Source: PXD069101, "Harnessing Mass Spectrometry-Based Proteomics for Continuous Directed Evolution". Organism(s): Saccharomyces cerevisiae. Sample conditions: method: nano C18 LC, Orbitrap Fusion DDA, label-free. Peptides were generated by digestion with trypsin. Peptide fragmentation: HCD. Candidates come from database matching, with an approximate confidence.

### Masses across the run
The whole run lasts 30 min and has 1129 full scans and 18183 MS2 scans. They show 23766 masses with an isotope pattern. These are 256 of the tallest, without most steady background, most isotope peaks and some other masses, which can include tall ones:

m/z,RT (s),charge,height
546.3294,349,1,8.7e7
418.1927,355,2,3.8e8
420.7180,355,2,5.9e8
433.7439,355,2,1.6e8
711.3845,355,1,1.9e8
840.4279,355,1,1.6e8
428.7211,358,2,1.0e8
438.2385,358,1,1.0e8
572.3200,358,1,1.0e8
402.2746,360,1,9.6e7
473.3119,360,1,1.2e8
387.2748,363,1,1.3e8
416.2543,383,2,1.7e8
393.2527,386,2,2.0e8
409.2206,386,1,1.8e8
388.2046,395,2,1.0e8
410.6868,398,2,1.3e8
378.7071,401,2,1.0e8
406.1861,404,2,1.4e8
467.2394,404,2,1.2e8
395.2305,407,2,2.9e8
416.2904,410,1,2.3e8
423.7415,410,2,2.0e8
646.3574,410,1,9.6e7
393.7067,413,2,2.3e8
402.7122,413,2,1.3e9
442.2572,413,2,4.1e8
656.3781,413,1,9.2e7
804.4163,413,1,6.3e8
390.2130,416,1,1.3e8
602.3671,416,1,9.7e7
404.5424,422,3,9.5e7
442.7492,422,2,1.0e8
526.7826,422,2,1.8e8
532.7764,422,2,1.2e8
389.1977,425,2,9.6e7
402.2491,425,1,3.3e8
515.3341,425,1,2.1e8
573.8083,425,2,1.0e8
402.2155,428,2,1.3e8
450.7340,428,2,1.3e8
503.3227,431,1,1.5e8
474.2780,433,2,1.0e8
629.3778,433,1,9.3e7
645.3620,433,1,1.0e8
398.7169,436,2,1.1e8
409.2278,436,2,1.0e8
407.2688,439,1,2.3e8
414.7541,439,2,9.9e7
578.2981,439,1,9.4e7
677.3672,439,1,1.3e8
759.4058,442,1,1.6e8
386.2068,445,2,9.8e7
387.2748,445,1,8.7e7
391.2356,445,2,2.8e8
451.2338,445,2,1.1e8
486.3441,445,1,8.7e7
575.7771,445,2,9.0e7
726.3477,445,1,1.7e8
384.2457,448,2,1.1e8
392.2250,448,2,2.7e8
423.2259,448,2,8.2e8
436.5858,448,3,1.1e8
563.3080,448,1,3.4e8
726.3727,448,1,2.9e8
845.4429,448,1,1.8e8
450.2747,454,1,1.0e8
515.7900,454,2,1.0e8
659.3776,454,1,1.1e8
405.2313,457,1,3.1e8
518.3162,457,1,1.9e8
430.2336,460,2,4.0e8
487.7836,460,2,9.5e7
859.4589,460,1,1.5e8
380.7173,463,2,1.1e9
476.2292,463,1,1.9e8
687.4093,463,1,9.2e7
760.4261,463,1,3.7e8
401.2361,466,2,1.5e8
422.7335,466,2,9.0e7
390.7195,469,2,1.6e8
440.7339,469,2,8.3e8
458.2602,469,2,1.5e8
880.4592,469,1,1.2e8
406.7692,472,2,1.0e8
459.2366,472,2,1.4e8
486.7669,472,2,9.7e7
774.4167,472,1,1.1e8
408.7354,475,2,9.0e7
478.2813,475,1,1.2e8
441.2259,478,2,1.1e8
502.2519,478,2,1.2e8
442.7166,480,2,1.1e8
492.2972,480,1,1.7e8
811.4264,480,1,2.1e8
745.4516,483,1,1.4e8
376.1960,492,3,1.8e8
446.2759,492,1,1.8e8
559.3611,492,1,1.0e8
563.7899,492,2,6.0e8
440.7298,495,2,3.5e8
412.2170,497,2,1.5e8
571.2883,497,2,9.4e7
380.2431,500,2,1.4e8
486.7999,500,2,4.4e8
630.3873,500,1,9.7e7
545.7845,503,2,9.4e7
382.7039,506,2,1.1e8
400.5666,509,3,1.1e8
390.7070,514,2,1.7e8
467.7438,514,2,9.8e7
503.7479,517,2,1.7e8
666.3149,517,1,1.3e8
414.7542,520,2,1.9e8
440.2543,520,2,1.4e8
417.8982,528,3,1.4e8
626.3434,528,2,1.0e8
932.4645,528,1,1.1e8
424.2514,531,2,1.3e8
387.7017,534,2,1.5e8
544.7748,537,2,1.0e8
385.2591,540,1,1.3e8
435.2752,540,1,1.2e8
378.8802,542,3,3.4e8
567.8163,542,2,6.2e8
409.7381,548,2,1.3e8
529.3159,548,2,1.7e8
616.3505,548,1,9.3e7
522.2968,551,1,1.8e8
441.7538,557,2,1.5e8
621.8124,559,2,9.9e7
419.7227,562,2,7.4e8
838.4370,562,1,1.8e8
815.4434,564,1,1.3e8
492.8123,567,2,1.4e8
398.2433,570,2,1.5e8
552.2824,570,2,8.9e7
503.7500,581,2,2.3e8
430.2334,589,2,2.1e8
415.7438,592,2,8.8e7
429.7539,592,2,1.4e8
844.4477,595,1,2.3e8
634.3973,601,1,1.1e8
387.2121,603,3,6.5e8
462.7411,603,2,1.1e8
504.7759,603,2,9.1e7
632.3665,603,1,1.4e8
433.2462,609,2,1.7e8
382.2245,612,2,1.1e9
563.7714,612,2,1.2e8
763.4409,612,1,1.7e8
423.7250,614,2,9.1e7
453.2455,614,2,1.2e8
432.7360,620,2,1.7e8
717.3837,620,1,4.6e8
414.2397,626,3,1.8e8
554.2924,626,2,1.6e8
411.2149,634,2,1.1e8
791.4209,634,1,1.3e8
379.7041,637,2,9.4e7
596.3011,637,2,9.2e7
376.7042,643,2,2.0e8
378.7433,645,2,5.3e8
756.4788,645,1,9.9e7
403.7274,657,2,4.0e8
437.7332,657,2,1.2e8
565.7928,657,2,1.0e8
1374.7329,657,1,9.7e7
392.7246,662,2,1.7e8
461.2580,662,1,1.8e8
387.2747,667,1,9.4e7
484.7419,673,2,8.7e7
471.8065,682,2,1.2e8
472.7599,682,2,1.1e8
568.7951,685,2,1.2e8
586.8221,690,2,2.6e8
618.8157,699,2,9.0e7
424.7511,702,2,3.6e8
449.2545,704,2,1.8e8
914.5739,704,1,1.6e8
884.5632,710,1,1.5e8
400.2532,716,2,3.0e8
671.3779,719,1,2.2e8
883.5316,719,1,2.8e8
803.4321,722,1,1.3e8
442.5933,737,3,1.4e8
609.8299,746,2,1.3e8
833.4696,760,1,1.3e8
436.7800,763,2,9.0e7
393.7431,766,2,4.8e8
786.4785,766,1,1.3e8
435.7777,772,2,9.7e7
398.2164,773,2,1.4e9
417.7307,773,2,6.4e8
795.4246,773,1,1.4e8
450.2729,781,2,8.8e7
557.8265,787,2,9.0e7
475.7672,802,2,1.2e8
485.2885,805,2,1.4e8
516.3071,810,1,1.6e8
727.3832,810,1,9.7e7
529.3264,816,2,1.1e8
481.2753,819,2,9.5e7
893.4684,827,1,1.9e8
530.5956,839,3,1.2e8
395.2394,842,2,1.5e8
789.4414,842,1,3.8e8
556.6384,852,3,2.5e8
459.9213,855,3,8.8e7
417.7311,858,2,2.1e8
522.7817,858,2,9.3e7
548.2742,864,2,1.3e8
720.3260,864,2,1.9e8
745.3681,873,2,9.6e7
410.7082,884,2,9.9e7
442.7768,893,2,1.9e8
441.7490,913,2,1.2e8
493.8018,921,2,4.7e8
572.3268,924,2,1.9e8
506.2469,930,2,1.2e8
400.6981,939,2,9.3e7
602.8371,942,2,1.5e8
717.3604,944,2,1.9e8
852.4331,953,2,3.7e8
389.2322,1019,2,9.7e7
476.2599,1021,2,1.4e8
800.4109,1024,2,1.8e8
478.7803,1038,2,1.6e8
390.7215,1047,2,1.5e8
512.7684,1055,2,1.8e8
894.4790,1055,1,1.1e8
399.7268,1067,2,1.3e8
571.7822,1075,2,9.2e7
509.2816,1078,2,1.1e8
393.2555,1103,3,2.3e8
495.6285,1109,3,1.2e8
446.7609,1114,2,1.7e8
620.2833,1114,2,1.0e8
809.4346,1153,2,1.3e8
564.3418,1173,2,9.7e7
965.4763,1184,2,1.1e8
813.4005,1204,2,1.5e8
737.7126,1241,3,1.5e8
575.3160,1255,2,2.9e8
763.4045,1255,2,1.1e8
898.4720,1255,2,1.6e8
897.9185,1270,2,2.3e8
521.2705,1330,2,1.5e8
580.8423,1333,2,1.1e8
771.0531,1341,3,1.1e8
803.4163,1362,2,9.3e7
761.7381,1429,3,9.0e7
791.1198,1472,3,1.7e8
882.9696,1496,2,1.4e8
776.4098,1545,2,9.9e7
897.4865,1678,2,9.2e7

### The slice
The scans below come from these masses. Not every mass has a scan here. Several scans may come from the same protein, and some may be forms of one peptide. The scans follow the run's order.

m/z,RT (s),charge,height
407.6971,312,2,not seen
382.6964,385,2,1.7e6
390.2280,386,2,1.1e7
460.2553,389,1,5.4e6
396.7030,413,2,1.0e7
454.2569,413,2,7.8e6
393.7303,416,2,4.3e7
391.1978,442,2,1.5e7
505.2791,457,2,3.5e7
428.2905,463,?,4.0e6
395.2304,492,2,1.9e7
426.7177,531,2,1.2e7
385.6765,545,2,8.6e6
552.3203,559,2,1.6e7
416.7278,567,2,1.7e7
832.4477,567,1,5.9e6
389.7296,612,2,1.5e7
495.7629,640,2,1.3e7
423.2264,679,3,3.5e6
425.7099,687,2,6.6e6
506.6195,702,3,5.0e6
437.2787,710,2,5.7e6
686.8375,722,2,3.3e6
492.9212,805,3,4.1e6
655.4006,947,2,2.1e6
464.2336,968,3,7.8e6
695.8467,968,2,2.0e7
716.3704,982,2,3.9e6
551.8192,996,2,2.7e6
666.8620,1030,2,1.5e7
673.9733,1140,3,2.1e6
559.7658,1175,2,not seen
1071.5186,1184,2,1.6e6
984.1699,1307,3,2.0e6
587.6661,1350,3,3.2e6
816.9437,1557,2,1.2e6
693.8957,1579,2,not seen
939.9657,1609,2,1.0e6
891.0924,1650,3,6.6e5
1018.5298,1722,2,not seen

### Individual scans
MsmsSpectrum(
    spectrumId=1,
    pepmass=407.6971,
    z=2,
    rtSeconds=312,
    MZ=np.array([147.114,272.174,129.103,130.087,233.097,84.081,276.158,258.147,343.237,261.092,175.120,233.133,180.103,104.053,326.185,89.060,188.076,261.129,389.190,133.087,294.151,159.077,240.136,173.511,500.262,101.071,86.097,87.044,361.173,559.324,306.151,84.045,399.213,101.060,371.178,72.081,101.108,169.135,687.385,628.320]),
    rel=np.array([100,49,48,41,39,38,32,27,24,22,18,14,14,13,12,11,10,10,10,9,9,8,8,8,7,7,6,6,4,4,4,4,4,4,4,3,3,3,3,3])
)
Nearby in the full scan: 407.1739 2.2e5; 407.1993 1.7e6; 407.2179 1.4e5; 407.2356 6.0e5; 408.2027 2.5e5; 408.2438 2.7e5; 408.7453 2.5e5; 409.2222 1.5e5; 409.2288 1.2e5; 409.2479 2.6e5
Best candidate: DAQTSHR
Probability correct: 90%
Fragment assignments: 175.120: y1, 159.077: a2, 500.262: y4, 101.071: imm Q, 306.151: y5-NH3(2+), 84.045: imm Q-NH3, 399.213: y3, 628.320: y5

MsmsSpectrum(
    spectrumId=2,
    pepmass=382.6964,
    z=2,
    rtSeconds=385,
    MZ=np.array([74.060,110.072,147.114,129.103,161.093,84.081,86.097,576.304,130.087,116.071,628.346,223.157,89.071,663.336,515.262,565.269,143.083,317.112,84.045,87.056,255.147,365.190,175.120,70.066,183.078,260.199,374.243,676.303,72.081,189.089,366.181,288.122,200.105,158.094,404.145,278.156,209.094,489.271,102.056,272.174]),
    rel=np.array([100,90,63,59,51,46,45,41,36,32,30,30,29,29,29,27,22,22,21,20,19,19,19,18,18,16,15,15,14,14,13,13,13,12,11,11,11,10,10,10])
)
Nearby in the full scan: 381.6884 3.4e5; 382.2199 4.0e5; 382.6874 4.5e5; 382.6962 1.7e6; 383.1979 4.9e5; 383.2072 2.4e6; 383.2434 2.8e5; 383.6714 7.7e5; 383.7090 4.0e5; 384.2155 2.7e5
Best candidate: TSSDNLK
Probability correct: 99%
Fragment assignments: 74.060: a1, 147.114: y1, 129.103: y1-H2O, 161.093: a2, 84.081: imm K-NH3, 86.097: imm L/I, 576.304: y5, 130.087: y1-NH3, 663.336: y6, 317.112: internal-SDN, 87.056: imm N, 260.199: y2, 374.243: y3, 189.089: b2, 404.145: internal-SSDN, 489.271: y4

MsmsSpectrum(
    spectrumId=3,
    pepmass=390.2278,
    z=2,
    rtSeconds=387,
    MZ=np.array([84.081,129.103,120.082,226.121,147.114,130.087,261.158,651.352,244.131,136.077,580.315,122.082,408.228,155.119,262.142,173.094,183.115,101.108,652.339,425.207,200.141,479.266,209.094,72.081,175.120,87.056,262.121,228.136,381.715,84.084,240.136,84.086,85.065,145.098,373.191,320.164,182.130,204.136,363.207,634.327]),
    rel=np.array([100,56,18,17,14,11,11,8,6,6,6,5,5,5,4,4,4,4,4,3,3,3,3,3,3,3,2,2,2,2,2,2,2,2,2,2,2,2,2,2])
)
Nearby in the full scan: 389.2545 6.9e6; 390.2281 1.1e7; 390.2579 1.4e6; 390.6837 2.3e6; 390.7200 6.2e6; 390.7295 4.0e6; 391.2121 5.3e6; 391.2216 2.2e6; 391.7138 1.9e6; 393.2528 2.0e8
Best candidate: KATAFNK
Probability correct: 99%
Fragment assignments: 84.081: imm K-NH3, 129.103: y1-H2O, 120.082: imm F, 147.114: y1, 130.087: y1-NH3, 261.158: y2, 651.352: y6, 244.131: y2-NH3, 580.315: y5, 408.228: y3, 183.115: b2-NH3, 101.108: a1, 200.141: b2, 479.266: y4, 87.056: imm N, 381.715: precursor-NH3(2+), 240.136: y4(2+), 320.164: internal-TAF, 182.130: b2-H2O, 634.327: y6-NH3

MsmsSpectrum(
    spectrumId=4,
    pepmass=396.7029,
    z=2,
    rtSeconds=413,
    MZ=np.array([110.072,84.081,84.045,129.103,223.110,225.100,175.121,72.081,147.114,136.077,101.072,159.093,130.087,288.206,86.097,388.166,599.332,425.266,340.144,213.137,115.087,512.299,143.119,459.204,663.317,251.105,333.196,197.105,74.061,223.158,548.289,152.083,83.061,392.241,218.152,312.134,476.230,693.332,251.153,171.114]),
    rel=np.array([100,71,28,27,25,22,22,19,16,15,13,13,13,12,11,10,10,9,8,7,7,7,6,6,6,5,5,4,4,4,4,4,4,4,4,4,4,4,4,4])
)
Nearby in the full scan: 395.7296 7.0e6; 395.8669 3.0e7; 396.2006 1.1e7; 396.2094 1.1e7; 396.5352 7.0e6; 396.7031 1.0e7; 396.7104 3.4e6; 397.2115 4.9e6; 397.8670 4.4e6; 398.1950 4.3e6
Best candidate: VACETAAK
Probability correct: 50%
Fragment assignments: 84.081: imm K-NH3, 84.045: imm E-H2O, 129.103: y1-H2O, 72.081: imm V, 147.114: y1, 130.087: y1-NH3, 143.119: a2, 74.061: imm T, 218.152: y2, 693.332: y7, 171.114: b2

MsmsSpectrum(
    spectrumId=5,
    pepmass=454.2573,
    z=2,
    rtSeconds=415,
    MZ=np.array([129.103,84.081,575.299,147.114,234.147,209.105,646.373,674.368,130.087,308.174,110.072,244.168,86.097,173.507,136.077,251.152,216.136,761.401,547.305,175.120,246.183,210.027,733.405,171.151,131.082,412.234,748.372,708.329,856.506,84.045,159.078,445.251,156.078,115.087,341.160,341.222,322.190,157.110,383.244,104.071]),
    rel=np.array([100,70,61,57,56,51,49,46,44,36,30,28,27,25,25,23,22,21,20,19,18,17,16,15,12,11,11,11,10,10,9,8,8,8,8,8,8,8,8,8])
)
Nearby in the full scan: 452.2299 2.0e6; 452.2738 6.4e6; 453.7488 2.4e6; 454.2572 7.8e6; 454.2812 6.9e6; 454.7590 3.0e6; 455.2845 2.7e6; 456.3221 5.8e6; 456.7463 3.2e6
Best candidate: RPASYVSK
Probability correct: 99%
Fragment assignments: 129.103: y1-H2O, 84.081: imm K-NH3, 575.299: b5, 147.114: y1, 234.147: y2, 646.373: a6, 674.368: b6, 130.087: y1-NH3, 308.174: b3-NH3, 136.077: imm Y, 216.136: y2-H2O, 761.401: b7, 547.305: a5, 733.405: a7, 412.234: b4, 445.251: precursor-H2O(2+)

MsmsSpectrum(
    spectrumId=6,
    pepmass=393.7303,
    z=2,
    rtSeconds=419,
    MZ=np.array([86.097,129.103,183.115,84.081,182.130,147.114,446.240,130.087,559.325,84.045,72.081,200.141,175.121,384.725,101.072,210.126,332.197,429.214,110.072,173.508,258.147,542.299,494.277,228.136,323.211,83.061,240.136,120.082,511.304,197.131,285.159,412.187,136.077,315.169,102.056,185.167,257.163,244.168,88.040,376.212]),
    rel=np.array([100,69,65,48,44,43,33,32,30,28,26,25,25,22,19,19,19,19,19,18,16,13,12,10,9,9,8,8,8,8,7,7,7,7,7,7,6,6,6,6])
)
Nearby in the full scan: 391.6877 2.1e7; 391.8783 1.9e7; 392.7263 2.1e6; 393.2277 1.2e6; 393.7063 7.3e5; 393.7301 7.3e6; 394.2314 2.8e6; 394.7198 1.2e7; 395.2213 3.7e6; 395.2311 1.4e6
Best candidate: QVLNGQK
Probability correct: 99%
Fragment assignments: 86.097: imm L/I, 129.103: y1-H2O, 84.081: imm K-NH3, 147.114: y1, 446.240: y4, 130.087: y1-NH3, 559.325: y5, 84.045: imm Q-NH3, 72.081: imm V, 200.141: a2, 384.725: precursor-H2O(2+), 101.072: a1, 210.126: b2-H2O, 332.197: y3, 429.214: y4-NH3, 258.147: y2-NH3, 542.299: y5-NH3, 494.277: b5-H2O, 228.136: b2, 323.211: b3-H2O, 285.159: internal-LNG, 315.169: y3-NH3, 257.163: y2-H2O

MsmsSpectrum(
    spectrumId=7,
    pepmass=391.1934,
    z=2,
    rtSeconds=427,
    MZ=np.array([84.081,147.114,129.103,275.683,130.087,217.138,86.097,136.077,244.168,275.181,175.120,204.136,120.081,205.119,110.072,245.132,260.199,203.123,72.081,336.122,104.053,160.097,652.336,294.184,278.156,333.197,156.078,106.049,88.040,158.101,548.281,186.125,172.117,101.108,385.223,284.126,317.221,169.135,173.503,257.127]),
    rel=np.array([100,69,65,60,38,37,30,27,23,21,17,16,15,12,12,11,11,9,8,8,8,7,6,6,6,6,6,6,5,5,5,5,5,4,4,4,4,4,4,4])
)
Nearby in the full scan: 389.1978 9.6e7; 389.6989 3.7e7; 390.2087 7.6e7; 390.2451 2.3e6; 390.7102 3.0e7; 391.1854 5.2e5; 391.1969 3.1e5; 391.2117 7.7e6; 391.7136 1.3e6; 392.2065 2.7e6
Best candidate: SFDDLGK
Probability correct: 90%
Fragment assignments: 84.081: imm K-NH3, 147.114: y1, 129.103: y1-H2O, 130.087: y1-NH3, 86.097: imm L/I, 204.136: y2, 120.081: imm F, 88.040: imm D, 186.125: y2-H2O, 101.108: imm K, 317.221: y3

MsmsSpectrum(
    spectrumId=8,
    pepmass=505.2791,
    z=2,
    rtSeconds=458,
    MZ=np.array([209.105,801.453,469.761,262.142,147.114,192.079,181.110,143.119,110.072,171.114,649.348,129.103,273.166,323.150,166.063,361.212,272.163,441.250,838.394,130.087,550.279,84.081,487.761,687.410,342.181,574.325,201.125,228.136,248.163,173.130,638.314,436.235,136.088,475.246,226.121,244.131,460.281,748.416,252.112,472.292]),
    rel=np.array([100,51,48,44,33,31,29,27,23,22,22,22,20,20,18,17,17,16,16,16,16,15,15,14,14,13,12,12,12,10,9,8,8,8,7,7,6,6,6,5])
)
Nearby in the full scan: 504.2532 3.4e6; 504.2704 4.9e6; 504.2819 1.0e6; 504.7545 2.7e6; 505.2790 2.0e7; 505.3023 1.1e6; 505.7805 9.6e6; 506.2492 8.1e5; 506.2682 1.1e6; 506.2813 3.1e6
Best candidate: AHNINVVDK
Probability correct: 99%
Fragment assignments: 209.105: b2, 801.453: y7, 469.761: y8(2+), 262.142: y2, 147.114: y1, 181.110: a2, 110.072: imm H, 649.348: b6, 129.103: y1-H2O, 323.150: b3, 361.212: y3, 441.250: internal-NINV, 130.087: y1-NH3, 550.279: b5, 84.081: imm K-NH3, 687.410: y6, 342.181: internal-NIN, 574.325: y5, 228.136: internal-NI, 436.235: b4, 244.131: y2-H2O, 460.281: y4, 748.416: b7, 252.112: internal-HN

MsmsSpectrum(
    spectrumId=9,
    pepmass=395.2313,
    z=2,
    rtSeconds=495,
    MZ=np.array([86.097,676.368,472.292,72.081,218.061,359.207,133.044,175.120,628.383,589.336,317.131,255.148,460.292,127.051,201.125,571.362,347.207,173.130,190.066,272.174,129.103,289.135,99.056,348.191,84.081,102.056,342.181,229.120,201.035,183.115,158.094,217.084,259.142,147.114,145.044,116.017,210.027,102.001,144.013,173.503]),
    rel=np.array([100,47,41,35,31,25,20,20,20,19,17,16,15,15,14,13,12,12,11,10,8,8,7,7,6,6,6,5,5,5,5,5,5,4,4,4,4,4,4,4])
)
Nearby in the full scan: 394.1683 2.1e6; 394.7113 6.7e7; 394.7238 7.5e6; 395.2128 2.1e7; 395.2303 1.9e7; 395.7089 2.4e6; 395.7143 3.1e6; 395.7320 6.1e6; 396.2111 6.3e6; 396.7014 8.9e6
Best candidate: ISEIATR
Probability correct: 90%
Fragment assignments: 86.097: imm L/I, 676.368: y6, 175.120: y1, 589.336: y5, 460.292: y4, 201.125: b2, 347.207: y3, 173.130: a2, 102.056: imm E, 183.115: b2-H2O, 158.094: y1-NH3, 217.084: internal-SE, 259.142: y2-NH3

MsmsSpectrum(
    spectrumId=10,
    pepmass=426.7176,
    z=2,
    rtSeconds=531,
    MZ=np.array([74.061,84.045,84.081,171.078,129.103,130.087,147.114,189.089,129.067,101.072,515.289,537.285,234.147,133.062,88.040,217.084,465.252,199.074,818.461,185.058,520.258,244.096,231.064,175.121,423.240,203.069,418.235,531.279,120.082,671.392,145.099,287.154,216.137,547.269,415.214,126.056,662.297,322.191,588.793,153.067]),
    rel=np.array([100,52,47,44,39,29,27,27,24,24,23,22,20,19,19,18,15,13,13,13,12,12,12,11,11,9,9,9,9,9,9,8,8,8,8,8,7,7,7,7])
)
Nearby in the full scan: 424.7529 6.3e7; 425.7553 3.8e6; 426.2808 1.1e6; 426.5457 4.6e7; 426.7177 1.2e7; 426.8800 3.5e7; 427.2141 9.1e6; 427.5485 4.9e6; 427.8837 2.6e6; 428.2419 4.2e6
Best candidate: ESVNTFR
Probability correct: 99%
Fragment assignments: 74.061: imm T, 84.045: imm E-H2O, 189.089: a2, 537.285: y4, 217.084: b2, 199.074: b2-H2O, 520.258: y4-NH3, 175.121: y1, 423.240: y3, 120.082: imm F, 322.191: y2

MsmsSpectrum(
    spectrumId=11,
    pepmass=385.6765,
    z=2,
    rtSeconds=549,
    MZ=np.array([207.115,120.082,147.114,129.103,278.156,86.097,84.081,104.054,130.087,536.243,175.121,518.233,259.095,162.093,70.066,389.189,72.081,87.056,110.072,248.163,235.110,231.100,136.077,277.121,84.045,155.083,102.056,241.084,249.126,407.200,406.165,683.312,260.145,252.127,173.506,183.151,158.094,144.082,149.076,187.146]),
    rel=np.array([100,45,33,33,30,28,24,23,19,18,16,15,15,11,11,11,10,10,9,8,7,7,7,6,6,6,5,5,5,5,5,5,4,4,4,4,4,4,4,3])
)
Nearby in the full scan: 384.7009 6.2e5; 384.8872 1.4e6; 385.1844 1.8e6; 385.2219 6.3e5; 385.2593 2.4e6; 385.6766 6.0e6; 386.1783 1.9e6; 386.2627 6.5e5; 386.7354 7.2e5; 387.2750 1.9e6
Best candidate: no peptide assigned

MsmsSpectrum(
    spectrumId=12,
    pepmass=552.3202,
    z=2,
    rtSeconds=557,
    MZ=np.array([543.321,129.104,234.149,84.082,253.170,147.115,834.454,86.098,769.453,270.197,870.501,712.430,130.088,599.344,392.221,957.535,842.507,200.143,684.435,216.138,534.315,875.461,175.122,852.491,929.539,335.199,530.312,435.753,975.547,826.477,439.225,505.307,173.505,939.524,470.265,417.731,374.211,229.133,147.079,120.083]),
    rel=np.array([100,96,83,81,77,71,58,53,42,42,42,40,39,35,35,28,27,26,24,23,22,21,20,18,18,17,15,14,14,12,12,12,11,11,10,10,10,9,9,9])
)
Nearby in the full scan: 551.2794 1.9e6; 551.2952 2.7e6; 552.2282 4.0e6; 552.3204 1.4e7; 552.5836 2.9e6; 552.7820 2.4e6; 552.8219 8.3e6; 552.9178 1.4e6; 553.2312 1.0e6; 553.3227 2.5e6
Best candidate: IRPTMIGTSK
Probability correct: 99%
Fragment assignments: 543.321: precursor-H2O(2+), 129.104: y1-H2O, 234.149: y2, 84.082: imm K-NH3, 253.170: b2-NH3, 147.115: y1, 834.454: y8, 86.098: imm L/I, 769.453: b7, 270.197: b2, 870.501: b8, 712.430: b6, 130.088: y1-NH3, 599.344: b5, 392.221: y4, 957.535: b9, 842.507: a8, 684.435: a6, 216.138: y2-H2O, 852.491: b8-H2O, 929.539: a9, 335.199: y3, 435.753: b8(2+), 505.307: y5, 939.524: b9-H2O, 470.265: b9-H2O(2+), 417.731: y8(2+), 374.211: y4-H2O

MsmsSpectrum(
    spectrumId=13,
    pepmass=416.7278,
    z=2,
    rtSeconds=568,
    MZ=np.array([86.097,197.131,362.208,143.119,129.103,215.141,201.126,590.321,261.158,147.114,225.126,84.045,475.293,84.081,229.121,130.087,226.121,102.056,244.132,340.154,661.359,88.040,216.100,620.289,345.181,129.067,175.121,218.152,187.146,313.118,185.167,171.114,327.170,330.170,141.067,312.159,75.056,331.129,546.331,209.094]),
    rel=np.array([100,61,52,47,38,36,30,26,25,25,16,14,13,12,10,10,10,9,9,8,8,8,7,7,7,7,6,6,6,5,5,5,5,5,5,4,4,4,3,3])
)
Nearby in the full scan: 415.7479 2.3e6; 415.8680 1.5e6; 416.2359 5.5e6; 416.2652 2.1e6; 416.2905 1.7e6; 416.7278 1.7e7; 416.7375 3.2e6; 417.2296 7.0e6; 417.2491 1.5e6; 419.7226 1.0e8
Best candidate: ELDITNK
Probability correct: 99%
Fragment assignments: 86.097: imm L/I, 362.208: y3, 129.103: y1-H2O, 215.141: a2, 201.126: internal-LD-CO, 590.321: y5, 261.158: y2, 147.114: y1, 225.126: b2-H2O, 84.045: imm E-H2O, 475.293: y4, 84.081: imm K-NH3, 229.121: internal-LD, 130.087: y1-NH3, 102.056: a1, 244.132: y2-NH3, 340.154: b3-H2O, 88.040: imm D, 216.100: internal-TN, 345.181: y3-NH3, 330.170: a3

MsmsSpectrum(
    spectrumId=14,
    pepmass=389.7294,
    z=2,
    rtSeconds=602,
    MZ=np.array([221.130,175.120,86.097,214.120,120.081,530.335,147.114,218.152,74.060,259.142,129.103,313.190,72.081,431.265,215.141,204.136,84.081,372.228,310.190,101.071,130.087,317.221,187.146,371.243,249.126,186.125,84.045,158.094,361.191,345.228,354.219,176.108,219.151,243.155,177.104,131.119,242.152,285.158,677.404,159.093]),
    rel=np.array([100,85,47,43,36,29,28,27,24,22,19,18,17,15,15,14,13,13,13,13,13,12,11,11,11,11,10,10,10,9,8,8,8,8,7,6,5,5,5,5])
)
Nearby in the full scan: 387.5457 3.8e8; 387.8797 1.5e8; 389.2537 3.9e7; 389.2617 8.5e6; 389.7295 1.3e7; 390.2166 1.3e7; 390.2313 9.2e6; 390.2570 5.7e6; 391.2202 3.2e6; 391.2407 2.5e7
Best candidate: TFVNVAK
Probability correct: 99%
Fragment assignments: 221.130: a2, 214.120: internal-VN, 120.081: imm F, 530.335: y5, 147.114: y1, 218.152: y2, 74.060: a1, 129.103: y1-H2O, 313.190: internal-VNV, 72.081: imm V, 431.265: y4, 84.081: imm K-NH3, 130.087: y1-NH3, 317.221: y3, 249.126: b2, 186.125: internal-VN-CO, 361.191: internal-FVN, 285.158: internal-NVA, 677.404: y6

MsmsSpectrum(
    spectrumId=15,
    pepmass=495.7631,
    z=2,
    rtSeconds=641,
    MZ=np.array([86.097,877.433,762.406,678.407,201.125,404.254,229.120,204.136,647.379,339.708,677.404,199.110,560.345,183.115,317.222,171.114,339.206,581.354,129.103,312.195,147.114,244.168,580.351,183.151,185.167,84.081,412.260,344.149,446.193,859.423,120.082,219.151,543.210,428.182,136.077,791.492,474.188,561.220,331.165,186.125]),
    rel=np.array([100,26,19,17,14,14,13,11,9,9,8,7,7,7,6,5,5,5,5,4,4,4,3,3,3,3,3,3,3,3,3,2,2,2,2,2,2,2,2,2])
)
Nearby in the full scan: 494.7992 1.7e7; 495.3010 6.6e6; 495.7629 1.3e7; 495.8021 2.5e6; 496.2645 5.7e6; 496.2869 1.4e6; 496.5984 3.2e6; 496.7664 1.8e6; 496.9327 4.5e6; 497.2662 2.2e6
Best candidate: IDDSGVSIGK
Probability correct: 99%
Fragment assignments: 86.097: imm L/I, 877.433: y9, 762.406: y8, 201.125: a2, 404.254: y4, 229.120: b2, 204.136: y2, 647.379: y7, 560.345: y6, 317.222: y3, 171.114: internal-IG, 129.103: y1-H2O, 147.114: y1, 84.081: imm K-NH3, 344.149: b3, 859.423: y9-H2O, 331.165: internal-SGVS, 186.125: y2-H2O

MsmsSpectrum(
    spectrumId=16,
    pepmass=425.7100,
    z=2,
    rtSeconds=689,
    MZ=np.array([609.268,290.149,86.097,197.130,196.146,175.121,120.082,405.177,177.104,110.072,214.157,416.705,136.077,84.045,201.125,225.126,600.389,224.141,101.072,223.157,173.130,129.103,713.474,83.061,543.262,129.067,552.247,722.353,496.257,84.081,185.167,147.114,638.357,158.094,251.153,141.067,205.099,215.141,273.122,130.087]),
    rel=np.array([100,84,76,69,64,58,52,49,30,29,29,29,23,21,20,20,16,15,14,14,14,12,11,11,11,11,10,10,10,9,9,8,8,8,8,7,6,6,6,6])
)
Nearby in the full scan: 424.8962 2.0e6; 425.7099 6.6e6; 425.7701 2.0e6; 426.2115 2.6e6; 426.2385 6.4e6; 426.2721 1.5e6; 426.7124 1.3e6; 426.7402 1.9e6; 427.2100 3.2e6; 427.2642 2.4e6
Best candidate: QLGFDDR
Probability correct: 99%
Fragment assignments: 609.268: y5, 290.149: y2, 86.097: imm L/I, 175.121: y1, 120.082: imm F, 405.177: y3, 177.104: internal-GF-CO, 214.157: a2, 416.705: precursor-H2O(2+), 84.045: imm Q-NH3, 225.126: b2-NH3, 224.141: b2-H2O, 101.072: a1, 543.262: b5-H2O, 552.247: y4, 722.353: y6, 158.094: y1-NH3, 205.099: internal-GF, 273.122: y2-NH3

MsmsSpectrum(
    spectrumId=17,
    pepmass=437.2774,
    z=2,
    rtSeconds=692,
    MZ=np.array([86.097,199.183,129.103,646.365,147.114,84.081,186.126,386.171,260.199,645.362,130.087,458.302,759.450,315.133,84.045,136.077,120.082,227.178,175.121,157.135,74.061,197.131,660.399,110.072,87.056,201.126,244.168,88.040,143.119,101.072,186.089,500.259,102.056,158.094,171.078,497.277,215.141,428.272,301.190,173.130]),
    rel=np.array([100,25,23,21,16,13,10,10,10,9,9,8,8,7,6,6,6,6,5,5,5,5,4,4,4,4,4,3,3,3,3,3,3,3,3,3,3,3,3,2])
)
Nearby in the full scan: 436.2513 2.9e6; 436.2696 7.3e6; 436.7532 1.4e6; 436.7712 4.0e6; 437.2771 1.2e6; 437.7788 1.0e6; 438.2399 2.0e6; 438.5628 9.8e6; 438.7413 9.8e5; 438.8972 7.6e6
Best candidate: QTTALVLK
Probability correct: 90%
Fragment assignments: 86.097: imm L/I, 129.103: y1-H2O, 147.114: y1, 84.081: imm K-NH3, 260.199: y2, 130.087: y1-NH3, 84.045: imm Q-NH3, 74.061: imm T, 101.072: a1, 497.277: b5-H2O, 428.272: precursor-H2O(2+)

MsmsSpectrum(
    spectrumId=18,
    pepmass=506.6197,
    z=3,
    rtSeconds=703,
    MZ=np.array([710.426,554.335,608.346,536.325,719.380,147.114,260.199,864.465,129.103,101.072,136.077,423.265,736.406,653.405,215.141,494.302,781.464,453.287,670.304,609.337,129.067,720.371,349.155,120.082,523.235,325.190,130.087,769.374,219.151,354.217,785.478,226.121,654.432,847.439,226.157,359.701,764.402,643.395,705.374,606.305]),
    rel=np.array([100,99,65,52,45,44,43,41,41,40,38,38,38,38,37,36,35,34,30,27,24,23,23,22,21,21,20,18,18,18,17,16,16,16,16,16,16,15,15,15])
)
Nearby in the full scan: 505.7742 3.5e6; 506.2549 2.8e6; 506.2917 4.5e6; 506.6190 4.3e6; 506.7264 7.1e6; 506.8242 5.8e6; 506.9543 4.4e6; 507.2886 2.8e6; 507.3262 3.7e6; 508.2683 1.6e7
Best candidate: not identified

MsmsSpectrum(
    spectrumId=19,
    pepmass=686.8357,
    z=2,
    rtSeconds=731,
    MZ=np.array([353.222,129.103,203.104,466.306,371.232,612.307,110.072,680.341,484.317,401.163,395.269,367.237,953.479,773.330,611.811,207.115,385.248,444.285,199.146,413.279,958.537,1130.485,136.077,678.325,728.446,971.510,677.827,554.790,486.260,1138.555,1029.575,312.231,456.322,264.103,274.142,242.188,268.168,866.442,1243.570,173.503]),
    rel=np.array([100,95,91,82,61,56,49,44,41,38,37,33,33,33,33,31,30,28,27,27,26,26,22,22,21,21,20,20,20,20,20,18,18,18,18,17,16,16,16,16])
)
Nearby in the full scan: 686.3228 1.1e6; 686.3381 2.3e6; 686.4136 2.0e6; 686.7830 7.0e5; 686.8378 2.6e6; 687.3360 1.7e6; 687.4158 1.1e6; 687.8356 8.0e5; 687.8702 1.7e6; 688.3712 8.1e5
Best candidate: AYGGASSVGGGAFSGK
Probability correct: 80%
Fragment assignments: 129.103: y1-H2O, 680.341: y8, 953.479: y11, 207.115: a2, 136.077: imm Y, 678.325: precursor-NH3(2+), 677.827: precursor-H2O(2+), 1138.555: y14, 274.142: y3-NH3, 866.442: y10

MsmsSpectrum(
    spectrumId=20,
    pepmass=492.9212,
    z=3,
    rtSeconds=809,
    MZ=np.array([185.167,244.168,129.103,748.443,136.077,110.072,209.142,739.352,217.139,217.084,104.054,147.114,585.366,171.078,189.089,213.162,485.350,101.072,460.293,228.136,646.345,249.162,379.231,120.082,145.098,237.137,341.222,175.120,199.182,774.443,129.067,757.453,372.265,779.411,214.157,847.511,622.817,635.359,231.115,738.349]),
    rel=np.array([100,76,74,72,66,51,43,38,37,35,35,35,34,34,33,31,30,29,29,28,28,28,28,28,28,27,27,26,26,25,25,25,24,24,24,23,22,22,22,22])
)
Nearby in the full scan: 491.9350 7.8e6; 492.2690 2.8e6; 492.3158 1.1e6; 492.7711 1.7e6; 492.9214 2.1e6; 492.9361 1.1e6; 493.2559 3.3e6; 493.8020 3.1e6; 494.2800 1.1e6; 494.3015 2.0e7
Best candidate: TDGSMDASNILKPK
Probability correct: 90%
Fragment assignments: 244.168: y2, 129.103: y1-H2O, 217.084: b2, 104.054: imm M, 147.114: y1, 189.089: a2, 485.350: y4, 372.265: y3

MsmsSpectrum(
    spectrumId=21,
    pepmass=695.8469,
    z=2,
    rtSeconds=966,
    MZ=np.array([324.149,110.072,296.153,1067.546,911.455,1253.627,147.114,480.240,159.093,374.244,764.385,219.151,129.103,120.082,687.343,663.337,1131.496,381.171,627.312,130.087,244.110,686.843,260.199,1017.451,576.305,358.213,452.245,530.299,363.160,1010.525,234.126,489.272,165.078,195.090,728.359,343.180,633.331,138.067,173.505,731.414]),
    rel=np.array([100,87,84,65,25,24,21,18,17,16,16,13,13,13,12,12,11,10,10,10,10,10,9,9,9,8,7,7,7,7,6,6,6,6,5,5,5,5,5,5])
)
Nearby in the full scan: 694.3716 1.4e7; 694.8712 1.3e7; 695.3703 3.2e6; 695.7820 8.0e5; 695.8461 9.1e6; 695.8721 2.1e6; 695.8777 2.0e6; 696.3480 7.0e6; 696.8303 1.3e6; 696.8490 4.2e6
Compared with scan 2, this peptide measures about 626.30 Da heavier. Recurring here: that scan's y1, y2, y3, y4, y5 and y6.
Best candidate: HWGVFTSSDNLK
Probability correct: 99%
Fragment assignments: 324.149: b2, 110.072: imm H, 296.153: a2, 1067.546: y10, 911.455: y8, 1253.627: y11, 147.114: y1, 480.240: b4, 159.093: imm W, 374.244: y3, 764.385: y7, 129.103: y1-H2O, 120.082: imm F, 687.343: precursor-H2O(2+) 13C, 663.337: y6, 1131.496: b10, 381.171: b3, 627.312: b5, 130.087: y1-NH3, 244.110: internal-WG, 686.843: precursor-H2O(2+), 260.199: y2, 1017.451: b9, 576.305: y5, 452.245: a4, 363.160: b3-H2O, 1010.525: y9, 489.272: y4, 728.359: b6, 343.180: internal-WGV

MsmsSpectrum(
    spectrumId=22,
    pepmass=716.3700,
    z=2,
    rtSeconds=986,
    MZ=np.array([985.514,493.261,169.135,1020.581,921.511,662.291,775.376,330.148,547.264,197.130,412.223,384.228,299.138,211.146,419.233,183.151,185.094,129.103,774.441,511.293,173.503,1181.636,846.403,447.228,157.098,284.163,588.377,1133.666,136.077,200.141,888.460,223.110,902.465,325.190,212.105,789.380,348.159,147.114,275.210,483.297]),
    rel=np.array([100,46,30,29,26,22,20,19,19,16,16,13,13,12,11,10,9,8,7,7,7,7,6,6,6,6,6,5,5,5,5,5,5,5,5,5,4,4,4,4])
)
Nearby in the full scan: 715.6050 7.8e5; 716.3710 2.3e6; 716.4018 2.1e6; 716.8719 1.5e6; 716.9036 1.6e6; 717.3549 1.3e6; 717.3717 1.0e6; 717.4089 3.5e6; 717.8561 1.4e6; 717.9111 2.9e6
Best candidate: YSPVPIIN(+0.98)GGNGSR
Probability correct: 98%
Fragment assignments: 985.514: y10, 493.261: y10(2+), 169.135: internal-PV-CO, 662.291: y7, 775.376: y8, 330.148: b3-H2O, 547.264: y6, 197.130: internal-PV, 211.146: internal-PI, 419.233: a4, 183.151: internal-PI-CO, 185.094: internal-SP, 1181.636: y12, 447.228: b4, 157.098: internal-SP-CO, 284.163: internal-SPV, 136.077: imm Y, 888.460: y9, 223.110: a2, 348.159: b3

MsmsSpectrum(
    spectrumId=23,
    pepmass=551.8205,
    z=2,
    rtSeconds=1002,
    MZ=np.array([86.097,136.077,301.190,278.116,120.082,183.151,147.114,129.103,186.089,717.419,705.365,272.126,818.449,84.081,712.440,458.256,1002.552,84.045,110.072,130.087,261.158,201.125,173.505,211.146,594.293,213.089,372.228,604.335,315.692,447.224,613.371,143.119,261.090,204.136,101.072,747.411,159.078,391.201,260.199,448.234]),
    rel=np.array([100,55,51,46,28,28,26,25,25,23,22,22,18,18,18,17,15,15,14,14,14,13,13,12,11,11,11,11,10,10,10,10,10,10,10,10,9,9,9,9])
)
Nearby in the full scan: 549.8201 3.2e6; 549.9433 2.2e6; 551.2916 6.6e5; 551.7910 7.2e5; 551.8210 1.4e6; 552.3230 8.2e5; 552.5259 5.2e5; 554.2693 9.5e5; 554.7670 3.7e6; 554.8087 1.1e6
Best candidate: YNIVQLAPGK
Probability correct: 99%
Fragment assignments: 86.097: imm L/I, 136.077: imm Y, 301.190: y3, 278.116: b2, 147.114: y1, 129.103: y1-H2O, 84.081: imm K-NH3, 712.440: y7, 84.045: imm Q-NH3, 130.087: y1-NH3, 372.228: y4, 613.371: y6, 261.090: b2-NH3, 204.136: y2, 101.072: imm Q, 391.201: b3

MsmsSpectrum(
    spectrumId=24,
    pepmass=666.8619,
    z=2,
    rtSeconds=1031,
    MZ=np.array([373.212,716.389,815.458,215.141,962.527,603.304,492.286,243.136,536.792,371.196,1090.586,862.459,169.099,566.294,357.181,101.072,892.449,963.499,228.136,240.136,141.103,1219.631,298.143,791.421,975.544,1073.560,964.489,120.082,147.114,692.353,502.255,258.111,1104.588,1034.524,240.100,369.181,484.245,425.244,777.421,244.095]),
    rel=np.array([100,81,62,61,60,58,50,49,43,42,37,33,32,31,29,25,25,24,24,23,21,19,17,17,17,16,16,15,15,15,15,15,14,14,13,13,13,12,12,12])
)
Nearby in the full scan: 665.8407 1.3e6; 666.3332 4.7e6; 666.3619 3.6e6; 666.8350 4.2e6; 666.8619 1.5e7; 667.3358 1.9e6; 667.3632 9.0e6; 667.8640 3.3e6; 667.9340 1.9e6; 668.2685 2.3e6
Best candidate: IEQFVITEPEK
Probability correct: 99%
Fragment assignments: 373.212: y3, 716.389: y6, 815.458: y7, 215.141: a2, 962.527: y8, 603.304: y5, 243.136: b2, 536.792: y9-H2O(2+), 371.196: b3, 1090.586: y9, 101.072: imm Q, 1219.631: y10, 1073.560: y9-NH3, 120.082: imm F, 147.114: y1, 502.255: y4, 258.111: internal-EQ, 240.100: internal-EQ-H2O, 484.245: y4-H2O

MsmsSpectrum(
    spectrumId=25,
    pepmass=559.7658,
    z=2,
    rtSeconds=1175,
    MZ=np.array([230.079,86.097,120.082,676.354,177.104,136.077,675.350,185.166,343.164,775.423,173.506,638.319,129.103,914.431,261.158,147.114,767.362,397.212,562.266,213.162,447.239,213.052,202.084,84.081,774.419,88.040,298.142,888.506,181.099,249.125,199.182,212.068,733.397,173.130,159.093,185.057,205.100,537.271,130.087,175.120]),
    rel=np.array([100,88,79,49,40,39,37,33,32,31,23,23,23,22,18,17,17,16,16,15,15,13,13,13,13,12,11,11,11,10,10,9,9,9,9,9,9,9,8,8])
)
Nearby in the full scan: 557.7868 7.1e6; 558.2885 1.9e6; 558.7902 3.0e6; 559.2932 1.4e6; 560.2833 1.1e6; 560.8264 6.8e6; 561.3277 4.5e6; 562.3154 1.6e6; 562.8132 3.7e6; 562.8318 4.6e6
Best candidate: GFFETFNEK
Probability correct: 98%
Fragment assignments: 120.082: imm F, 177.104: a2, 638.319: y5, 129.103: y1-H2O, 914.431: y7, 147.114: y1, 767.362: y6, 84.081: imm K-NH3, 205.100: b2, 537.271: y4, 130.087: y1-NH3

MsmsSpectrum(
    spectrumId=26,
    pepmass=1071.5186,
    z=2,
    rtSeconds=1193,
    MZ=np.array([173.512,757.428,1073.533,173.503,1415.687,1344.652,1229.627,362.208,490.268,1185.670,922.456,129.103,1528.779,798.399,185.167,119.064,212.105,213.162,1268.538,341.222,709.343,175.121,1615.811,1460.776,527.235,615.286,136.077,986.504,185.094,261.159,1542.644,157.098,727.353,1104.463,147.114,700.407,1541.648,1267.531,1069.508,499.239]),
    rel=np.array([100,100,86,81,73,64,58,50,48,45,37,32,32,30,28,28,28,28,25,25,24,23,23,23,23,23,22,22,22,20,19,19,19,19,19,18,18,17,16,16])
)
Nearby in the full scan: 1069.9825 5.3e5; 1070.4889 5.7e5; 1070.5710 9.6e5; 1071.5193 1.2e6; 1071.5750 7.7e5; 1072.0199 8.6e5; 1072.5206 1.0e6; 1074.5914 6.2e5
Best candidate: SPNPMSLADGVSNDGPIQTNK
Probability correct: 99%
Fragment assignments: 757.428: y7, 1073.533: y10, 1415.687: y14, 1344.652: y13, 1229.627: y12, 362.208: y3, 490.268: y4, 922.456: y18(2+), 129.103: y1-H2O, 1528.779: y15, 212.105: internal-PN, 709.343: b7-H2O, 1615.811: y16, 527.235: b5, 615.286: internal-PMSLAD, 986.504: y9, 185.094: b2, 261.159: y2, 157.098: a2, 727.353: b7, 147.114: y1, 700.407: y6, 1069.508: b11, 499.239: a5

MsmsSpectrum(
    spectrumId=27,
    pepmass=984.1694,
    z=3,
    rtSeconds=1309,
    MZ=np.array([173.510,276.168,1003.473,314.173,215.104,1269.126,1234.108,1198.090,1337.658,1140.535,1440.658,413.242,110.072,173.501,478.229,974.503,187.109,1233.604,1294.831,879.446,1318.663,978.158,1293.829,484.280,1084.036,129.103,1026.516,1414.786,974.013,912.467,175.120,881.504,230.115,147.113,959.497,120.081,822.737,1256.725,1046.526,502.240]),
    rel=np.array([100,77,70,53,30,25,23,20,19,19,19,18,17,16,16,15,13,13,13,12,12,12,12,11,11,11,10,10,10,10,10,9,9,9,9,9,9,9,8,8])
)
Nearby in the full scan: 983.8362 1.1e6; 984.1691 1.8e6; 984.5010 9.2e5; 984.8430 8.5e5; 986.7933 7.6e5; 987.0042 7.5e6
Best candidate: DVVVAATQNHNILVTSFHPELADSDTR selected as M+1
Probability correct: 90%
Fragment assignments: 276.168: y2, 1003.473: y9, 314.173: b3, 215.104: b2, 1269.126: y23(2+), 1234.108: y22(2+) 13C, 1198.090: y21(2+), 1337.658: b25(2+), 1140.535: y10, 413.242: b4, 110.072: imm H, 478.229: y4, 187.109: a2, 1233.604: y22(2+), 879.446: y24(3+), 1318.663: y24(2+), 978.158: precursor-NH3(3+), 484.280: b5, 1026.516: y18(2+), 974.013: b18(2+), 912.467: y25(3+), 175.120: y1, 230.115: internal-TQ, 120.081: imm F, 502.240: y9(2+)

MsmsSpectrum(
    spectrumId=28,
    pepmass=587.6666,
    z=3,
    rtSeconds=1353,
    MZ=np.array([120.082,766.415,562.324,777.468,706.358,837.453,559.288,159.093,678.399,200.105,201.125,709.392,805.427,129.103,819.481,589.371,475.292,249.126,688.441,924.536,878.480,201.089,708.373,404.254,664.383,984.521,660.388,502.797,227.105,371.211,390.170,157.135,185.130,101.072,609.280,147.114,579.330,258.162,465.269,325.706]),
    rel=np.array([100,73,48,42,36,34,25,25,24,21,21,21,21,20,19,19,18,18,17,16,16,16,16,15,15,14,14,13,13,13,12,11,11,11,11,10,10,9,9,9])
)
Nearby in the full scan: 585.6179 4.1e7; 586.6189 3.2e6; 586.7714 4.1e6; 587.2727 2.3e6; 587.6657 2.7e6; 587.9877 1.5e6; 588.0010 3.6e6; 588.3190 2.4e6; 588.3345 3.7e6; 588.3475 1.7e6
Best candidate: IGAIHSVVFAGFSAGSLK
Probability correct: 98%
Fragment assignments: 120.082: imm F, 766.415: y8, 562.324: y6, 777.468: b8, 837.453: y9, 678.399: b7, 201.125: internal-SL, 709.392: y7, 129.103: y1-H2O, 475.292: y5, 924.536: b9, 404.254: y4, 984.521: y10, 660.388: b7-H2O, 157.135: internal-AI-CO, 185.130: internal-AI, 147.114: y1, 579.330: b6

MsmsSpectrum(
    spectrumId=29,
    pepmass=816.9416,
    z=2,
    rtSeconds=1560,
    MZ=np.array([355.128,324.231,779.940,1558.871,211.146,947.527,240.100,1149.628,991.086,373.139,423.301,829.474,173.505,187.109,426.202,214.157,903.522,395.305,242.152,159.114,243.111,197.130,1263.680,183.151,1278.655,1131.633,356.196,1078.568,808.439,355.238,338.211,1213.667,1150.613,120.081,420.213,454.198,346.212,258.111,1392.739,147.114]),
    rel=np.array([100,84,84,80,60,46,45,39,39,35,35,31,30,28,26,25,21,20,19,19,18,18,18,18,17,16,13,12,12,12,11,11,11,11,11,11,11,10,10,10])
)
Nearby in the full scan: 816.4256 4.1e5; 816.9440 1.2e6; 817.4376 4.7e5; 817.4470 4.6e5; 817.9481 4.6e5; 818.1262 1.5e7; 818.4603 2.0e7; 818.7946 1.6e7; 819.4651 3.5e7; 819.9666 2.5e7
Best candidate: QLIEAMPFAIVGSEK
Probability correct: 90%
Fragment assignments: 947.527: y9, 214.157: a2, 242.152: b2, 1278.655: y12, 1078.568: y10, 355.238: b3, 338.211: b3-NH3, 1213.667: b11, 120.081: imm F, 420.213: y4, 147.114: y1

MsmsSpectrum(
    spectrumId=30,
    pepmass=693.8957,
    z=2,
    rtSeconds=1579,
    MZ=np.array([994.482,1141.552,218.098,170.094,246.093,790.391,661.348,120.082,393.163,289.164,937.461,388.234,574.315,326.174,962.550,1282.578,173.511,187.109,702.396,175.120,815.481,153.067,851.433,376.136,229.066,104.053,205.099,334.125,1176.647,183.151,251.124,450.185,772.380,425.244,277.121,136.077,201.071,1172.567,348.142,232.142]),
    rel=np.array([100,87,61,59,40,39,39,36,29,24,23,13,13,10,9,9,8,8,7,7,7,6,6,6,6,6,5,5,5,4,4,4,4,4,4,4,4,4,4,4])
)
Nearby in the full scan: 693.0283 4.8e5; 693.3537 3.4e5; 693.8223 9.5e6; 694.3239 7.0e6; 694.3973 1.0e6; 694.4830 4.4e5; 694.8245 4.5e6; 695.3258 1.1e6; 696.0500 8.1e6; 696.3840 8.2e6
Best candidate: PLDVFLAASNLAR
Probability correct: 70%
Fragment assignments: 120.082: imm F, 326.174: b3, 962.550: y9, 702.396: y7, 175.120: y1, 815.481: y8, 1176.647: y11, 183.151: a2, 425.244: b4

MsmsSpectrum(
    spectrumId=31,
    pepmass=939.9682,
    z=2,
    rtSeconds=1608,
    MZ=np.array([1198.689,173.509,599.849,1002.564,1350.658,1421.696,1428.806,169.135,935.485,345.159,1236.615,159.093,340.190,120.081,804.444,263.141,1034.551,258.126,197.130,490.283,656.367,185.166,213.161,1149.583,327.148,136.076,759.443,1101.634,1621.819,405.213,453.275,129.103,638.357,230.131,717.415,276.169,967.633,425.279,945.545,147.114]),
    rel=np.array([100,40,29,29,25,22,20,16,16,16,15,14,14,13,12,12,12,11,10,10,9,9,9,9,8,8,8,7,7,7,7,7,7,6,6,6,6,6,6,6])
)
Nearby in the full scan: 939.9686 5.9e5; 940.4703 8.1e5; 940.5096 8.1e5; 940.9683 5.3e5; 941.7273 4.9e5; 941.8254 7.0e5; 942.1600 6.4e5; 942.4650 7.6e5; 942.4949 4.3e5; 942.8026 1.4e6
Best candidate: not identified

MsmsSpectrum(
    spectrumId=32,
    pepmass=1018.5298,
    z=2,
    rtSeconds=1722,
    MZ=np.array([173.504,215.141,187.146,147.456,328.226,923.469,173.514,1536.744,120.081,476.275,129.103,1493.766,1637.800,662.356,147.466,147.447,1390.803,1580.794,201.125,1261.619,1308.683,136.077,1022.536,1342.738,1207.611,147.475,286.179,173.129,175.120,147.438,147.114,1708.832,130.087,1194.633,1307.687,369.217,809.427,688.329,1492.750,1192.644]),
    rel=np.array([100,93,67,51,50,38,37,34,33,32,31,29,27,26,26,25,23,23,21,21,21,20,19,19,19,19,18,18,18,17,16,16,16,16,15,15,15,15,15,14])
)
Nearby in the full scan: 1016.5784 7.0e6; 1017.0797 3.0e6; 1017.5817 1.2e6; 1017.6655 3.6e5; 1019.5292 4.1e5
Best candidate: TILATGGDDGIVNFWSLEK
Probability correct: 99%
Fragment assignments: 215.141: b2, 187.146: a2, 328.226: b3, 923.469: y7, 1536.744: y14, 120.081: imm F, 476.275: y4, 129.103: y1-H2O, 1637.800: y15, 662.356: y5, 201.125: internal-SL, 1022.536: y8, 286.179: internal-LAT, 173.129: internal-SL-CO, 147.114: y1, 1708.832: y16, 130.087: y1-NH3, 809.427: y6, 1192.644: y10

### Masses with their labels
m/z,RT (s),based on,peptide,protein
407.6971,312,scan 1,DAQTSHR,URA2
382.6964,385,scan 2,TSSDNLK,BGL2
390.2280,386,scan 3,KATAFNK,RPL16B (or a close relative)
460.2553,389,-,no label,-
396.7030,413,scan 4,VACETAAK (uncertain),"SAM2 (or a close relative), if the peptide is right"
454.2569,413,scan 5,RPASYVSK,URA2
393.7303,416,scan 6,QVLNGQK,RPL16B
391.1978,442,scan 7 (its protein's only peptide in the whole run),SFDDLGK,ZAP1 (rests on one peptide)
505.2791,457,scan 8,AHNINVVDK,PNC1
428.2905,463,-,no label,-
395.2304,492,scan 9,ISEIATR,LYS12
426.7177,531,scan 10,ESVNTFR,PRO2
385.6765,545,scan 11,no label,-
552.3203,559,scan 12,IRPTMIGTSK,BAT1
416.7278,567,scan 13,ELDITNK,ERG13
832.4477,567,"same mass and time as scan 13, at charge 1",ELDITNK,ERG13
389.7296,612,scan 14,TFVNVAK,ERG13
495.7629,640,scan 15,IDDSGVSIGK,GRS1
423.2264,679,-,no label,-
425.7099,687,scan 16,QLGFDDR,URA2
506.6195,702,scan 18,no label,-
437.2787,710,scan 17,QTTALVLK,YOR283W
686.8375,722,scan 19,AYGGASSVGGGAFSGK (uncertain),"SAM2 (or a close relative), if the peptide is right"
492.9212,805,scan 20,TDGSMDASNILKPK,HSP78
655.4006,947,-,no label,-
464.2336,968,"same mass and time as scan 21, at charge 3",HWGVFTSSDNLK,BGL2
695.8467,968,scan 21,HWGVFTSSDNLK,BGL2
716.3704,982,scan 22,YSPVPIIN(+0.98)GGNGSR,URA2
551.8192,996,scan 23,YNIVQLAPGK,SRM1
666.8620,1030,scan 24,IEQFVITEPEK,SES1
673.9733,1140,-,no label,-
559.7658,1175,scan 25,GFFETFNEK,YER156C
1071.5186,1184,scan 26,SPNPMSLADGVSNDGPIQTNK,DSE4
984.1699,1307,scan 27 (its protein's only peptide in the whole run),DVVVAATQNHNILVTSFHPELADSDTR selected as M+1,SNO1 (rests on one peptide)
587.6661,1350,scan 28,IGAIHSVVFAGFSAGSLK,ACS2
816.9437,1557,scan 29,QLIEAMPFAIVGSEK,CDC12
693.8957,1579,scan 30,PLDVFLAASNLAR (uncertain),"ARG1, if the peptide is right"
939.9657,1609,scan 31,no label,-
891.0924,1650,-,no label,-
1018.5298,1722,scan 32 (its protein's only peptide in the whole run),TILATGGDDGIVNFWSLEK,CIA1 (rests on one peptide)

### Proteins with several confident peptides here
- Scans 1, 5, 16 and 22: 4 peptides of Multifunctional protein URA2 (URA2, P07259). These scans cover residues 915-921, 1449-1456, 1497-1503 and 2024-2037 of its 2214 residues.
- Scans 2 and 21: 2 peptides of Glucan 1,3-beta-glucosidase (BGL2, P15703). These scans cover residues 294-305 of its 313 residues.
- Scans 3 and 6: 2 peptides of Large ribosomal subunit protein uL13B (RPL16B, P26785). These scans cover residues 25-31 and 59-65 of its 198 residues. 1 of the peptides could also come from a close relative.
- Scans 13 and 14: 2 peptides of Hydroxymethylglutaryl-CoA synthase (ERG13, P54839). These scans cover residues 346-352 and 426-432 of its 491 residues.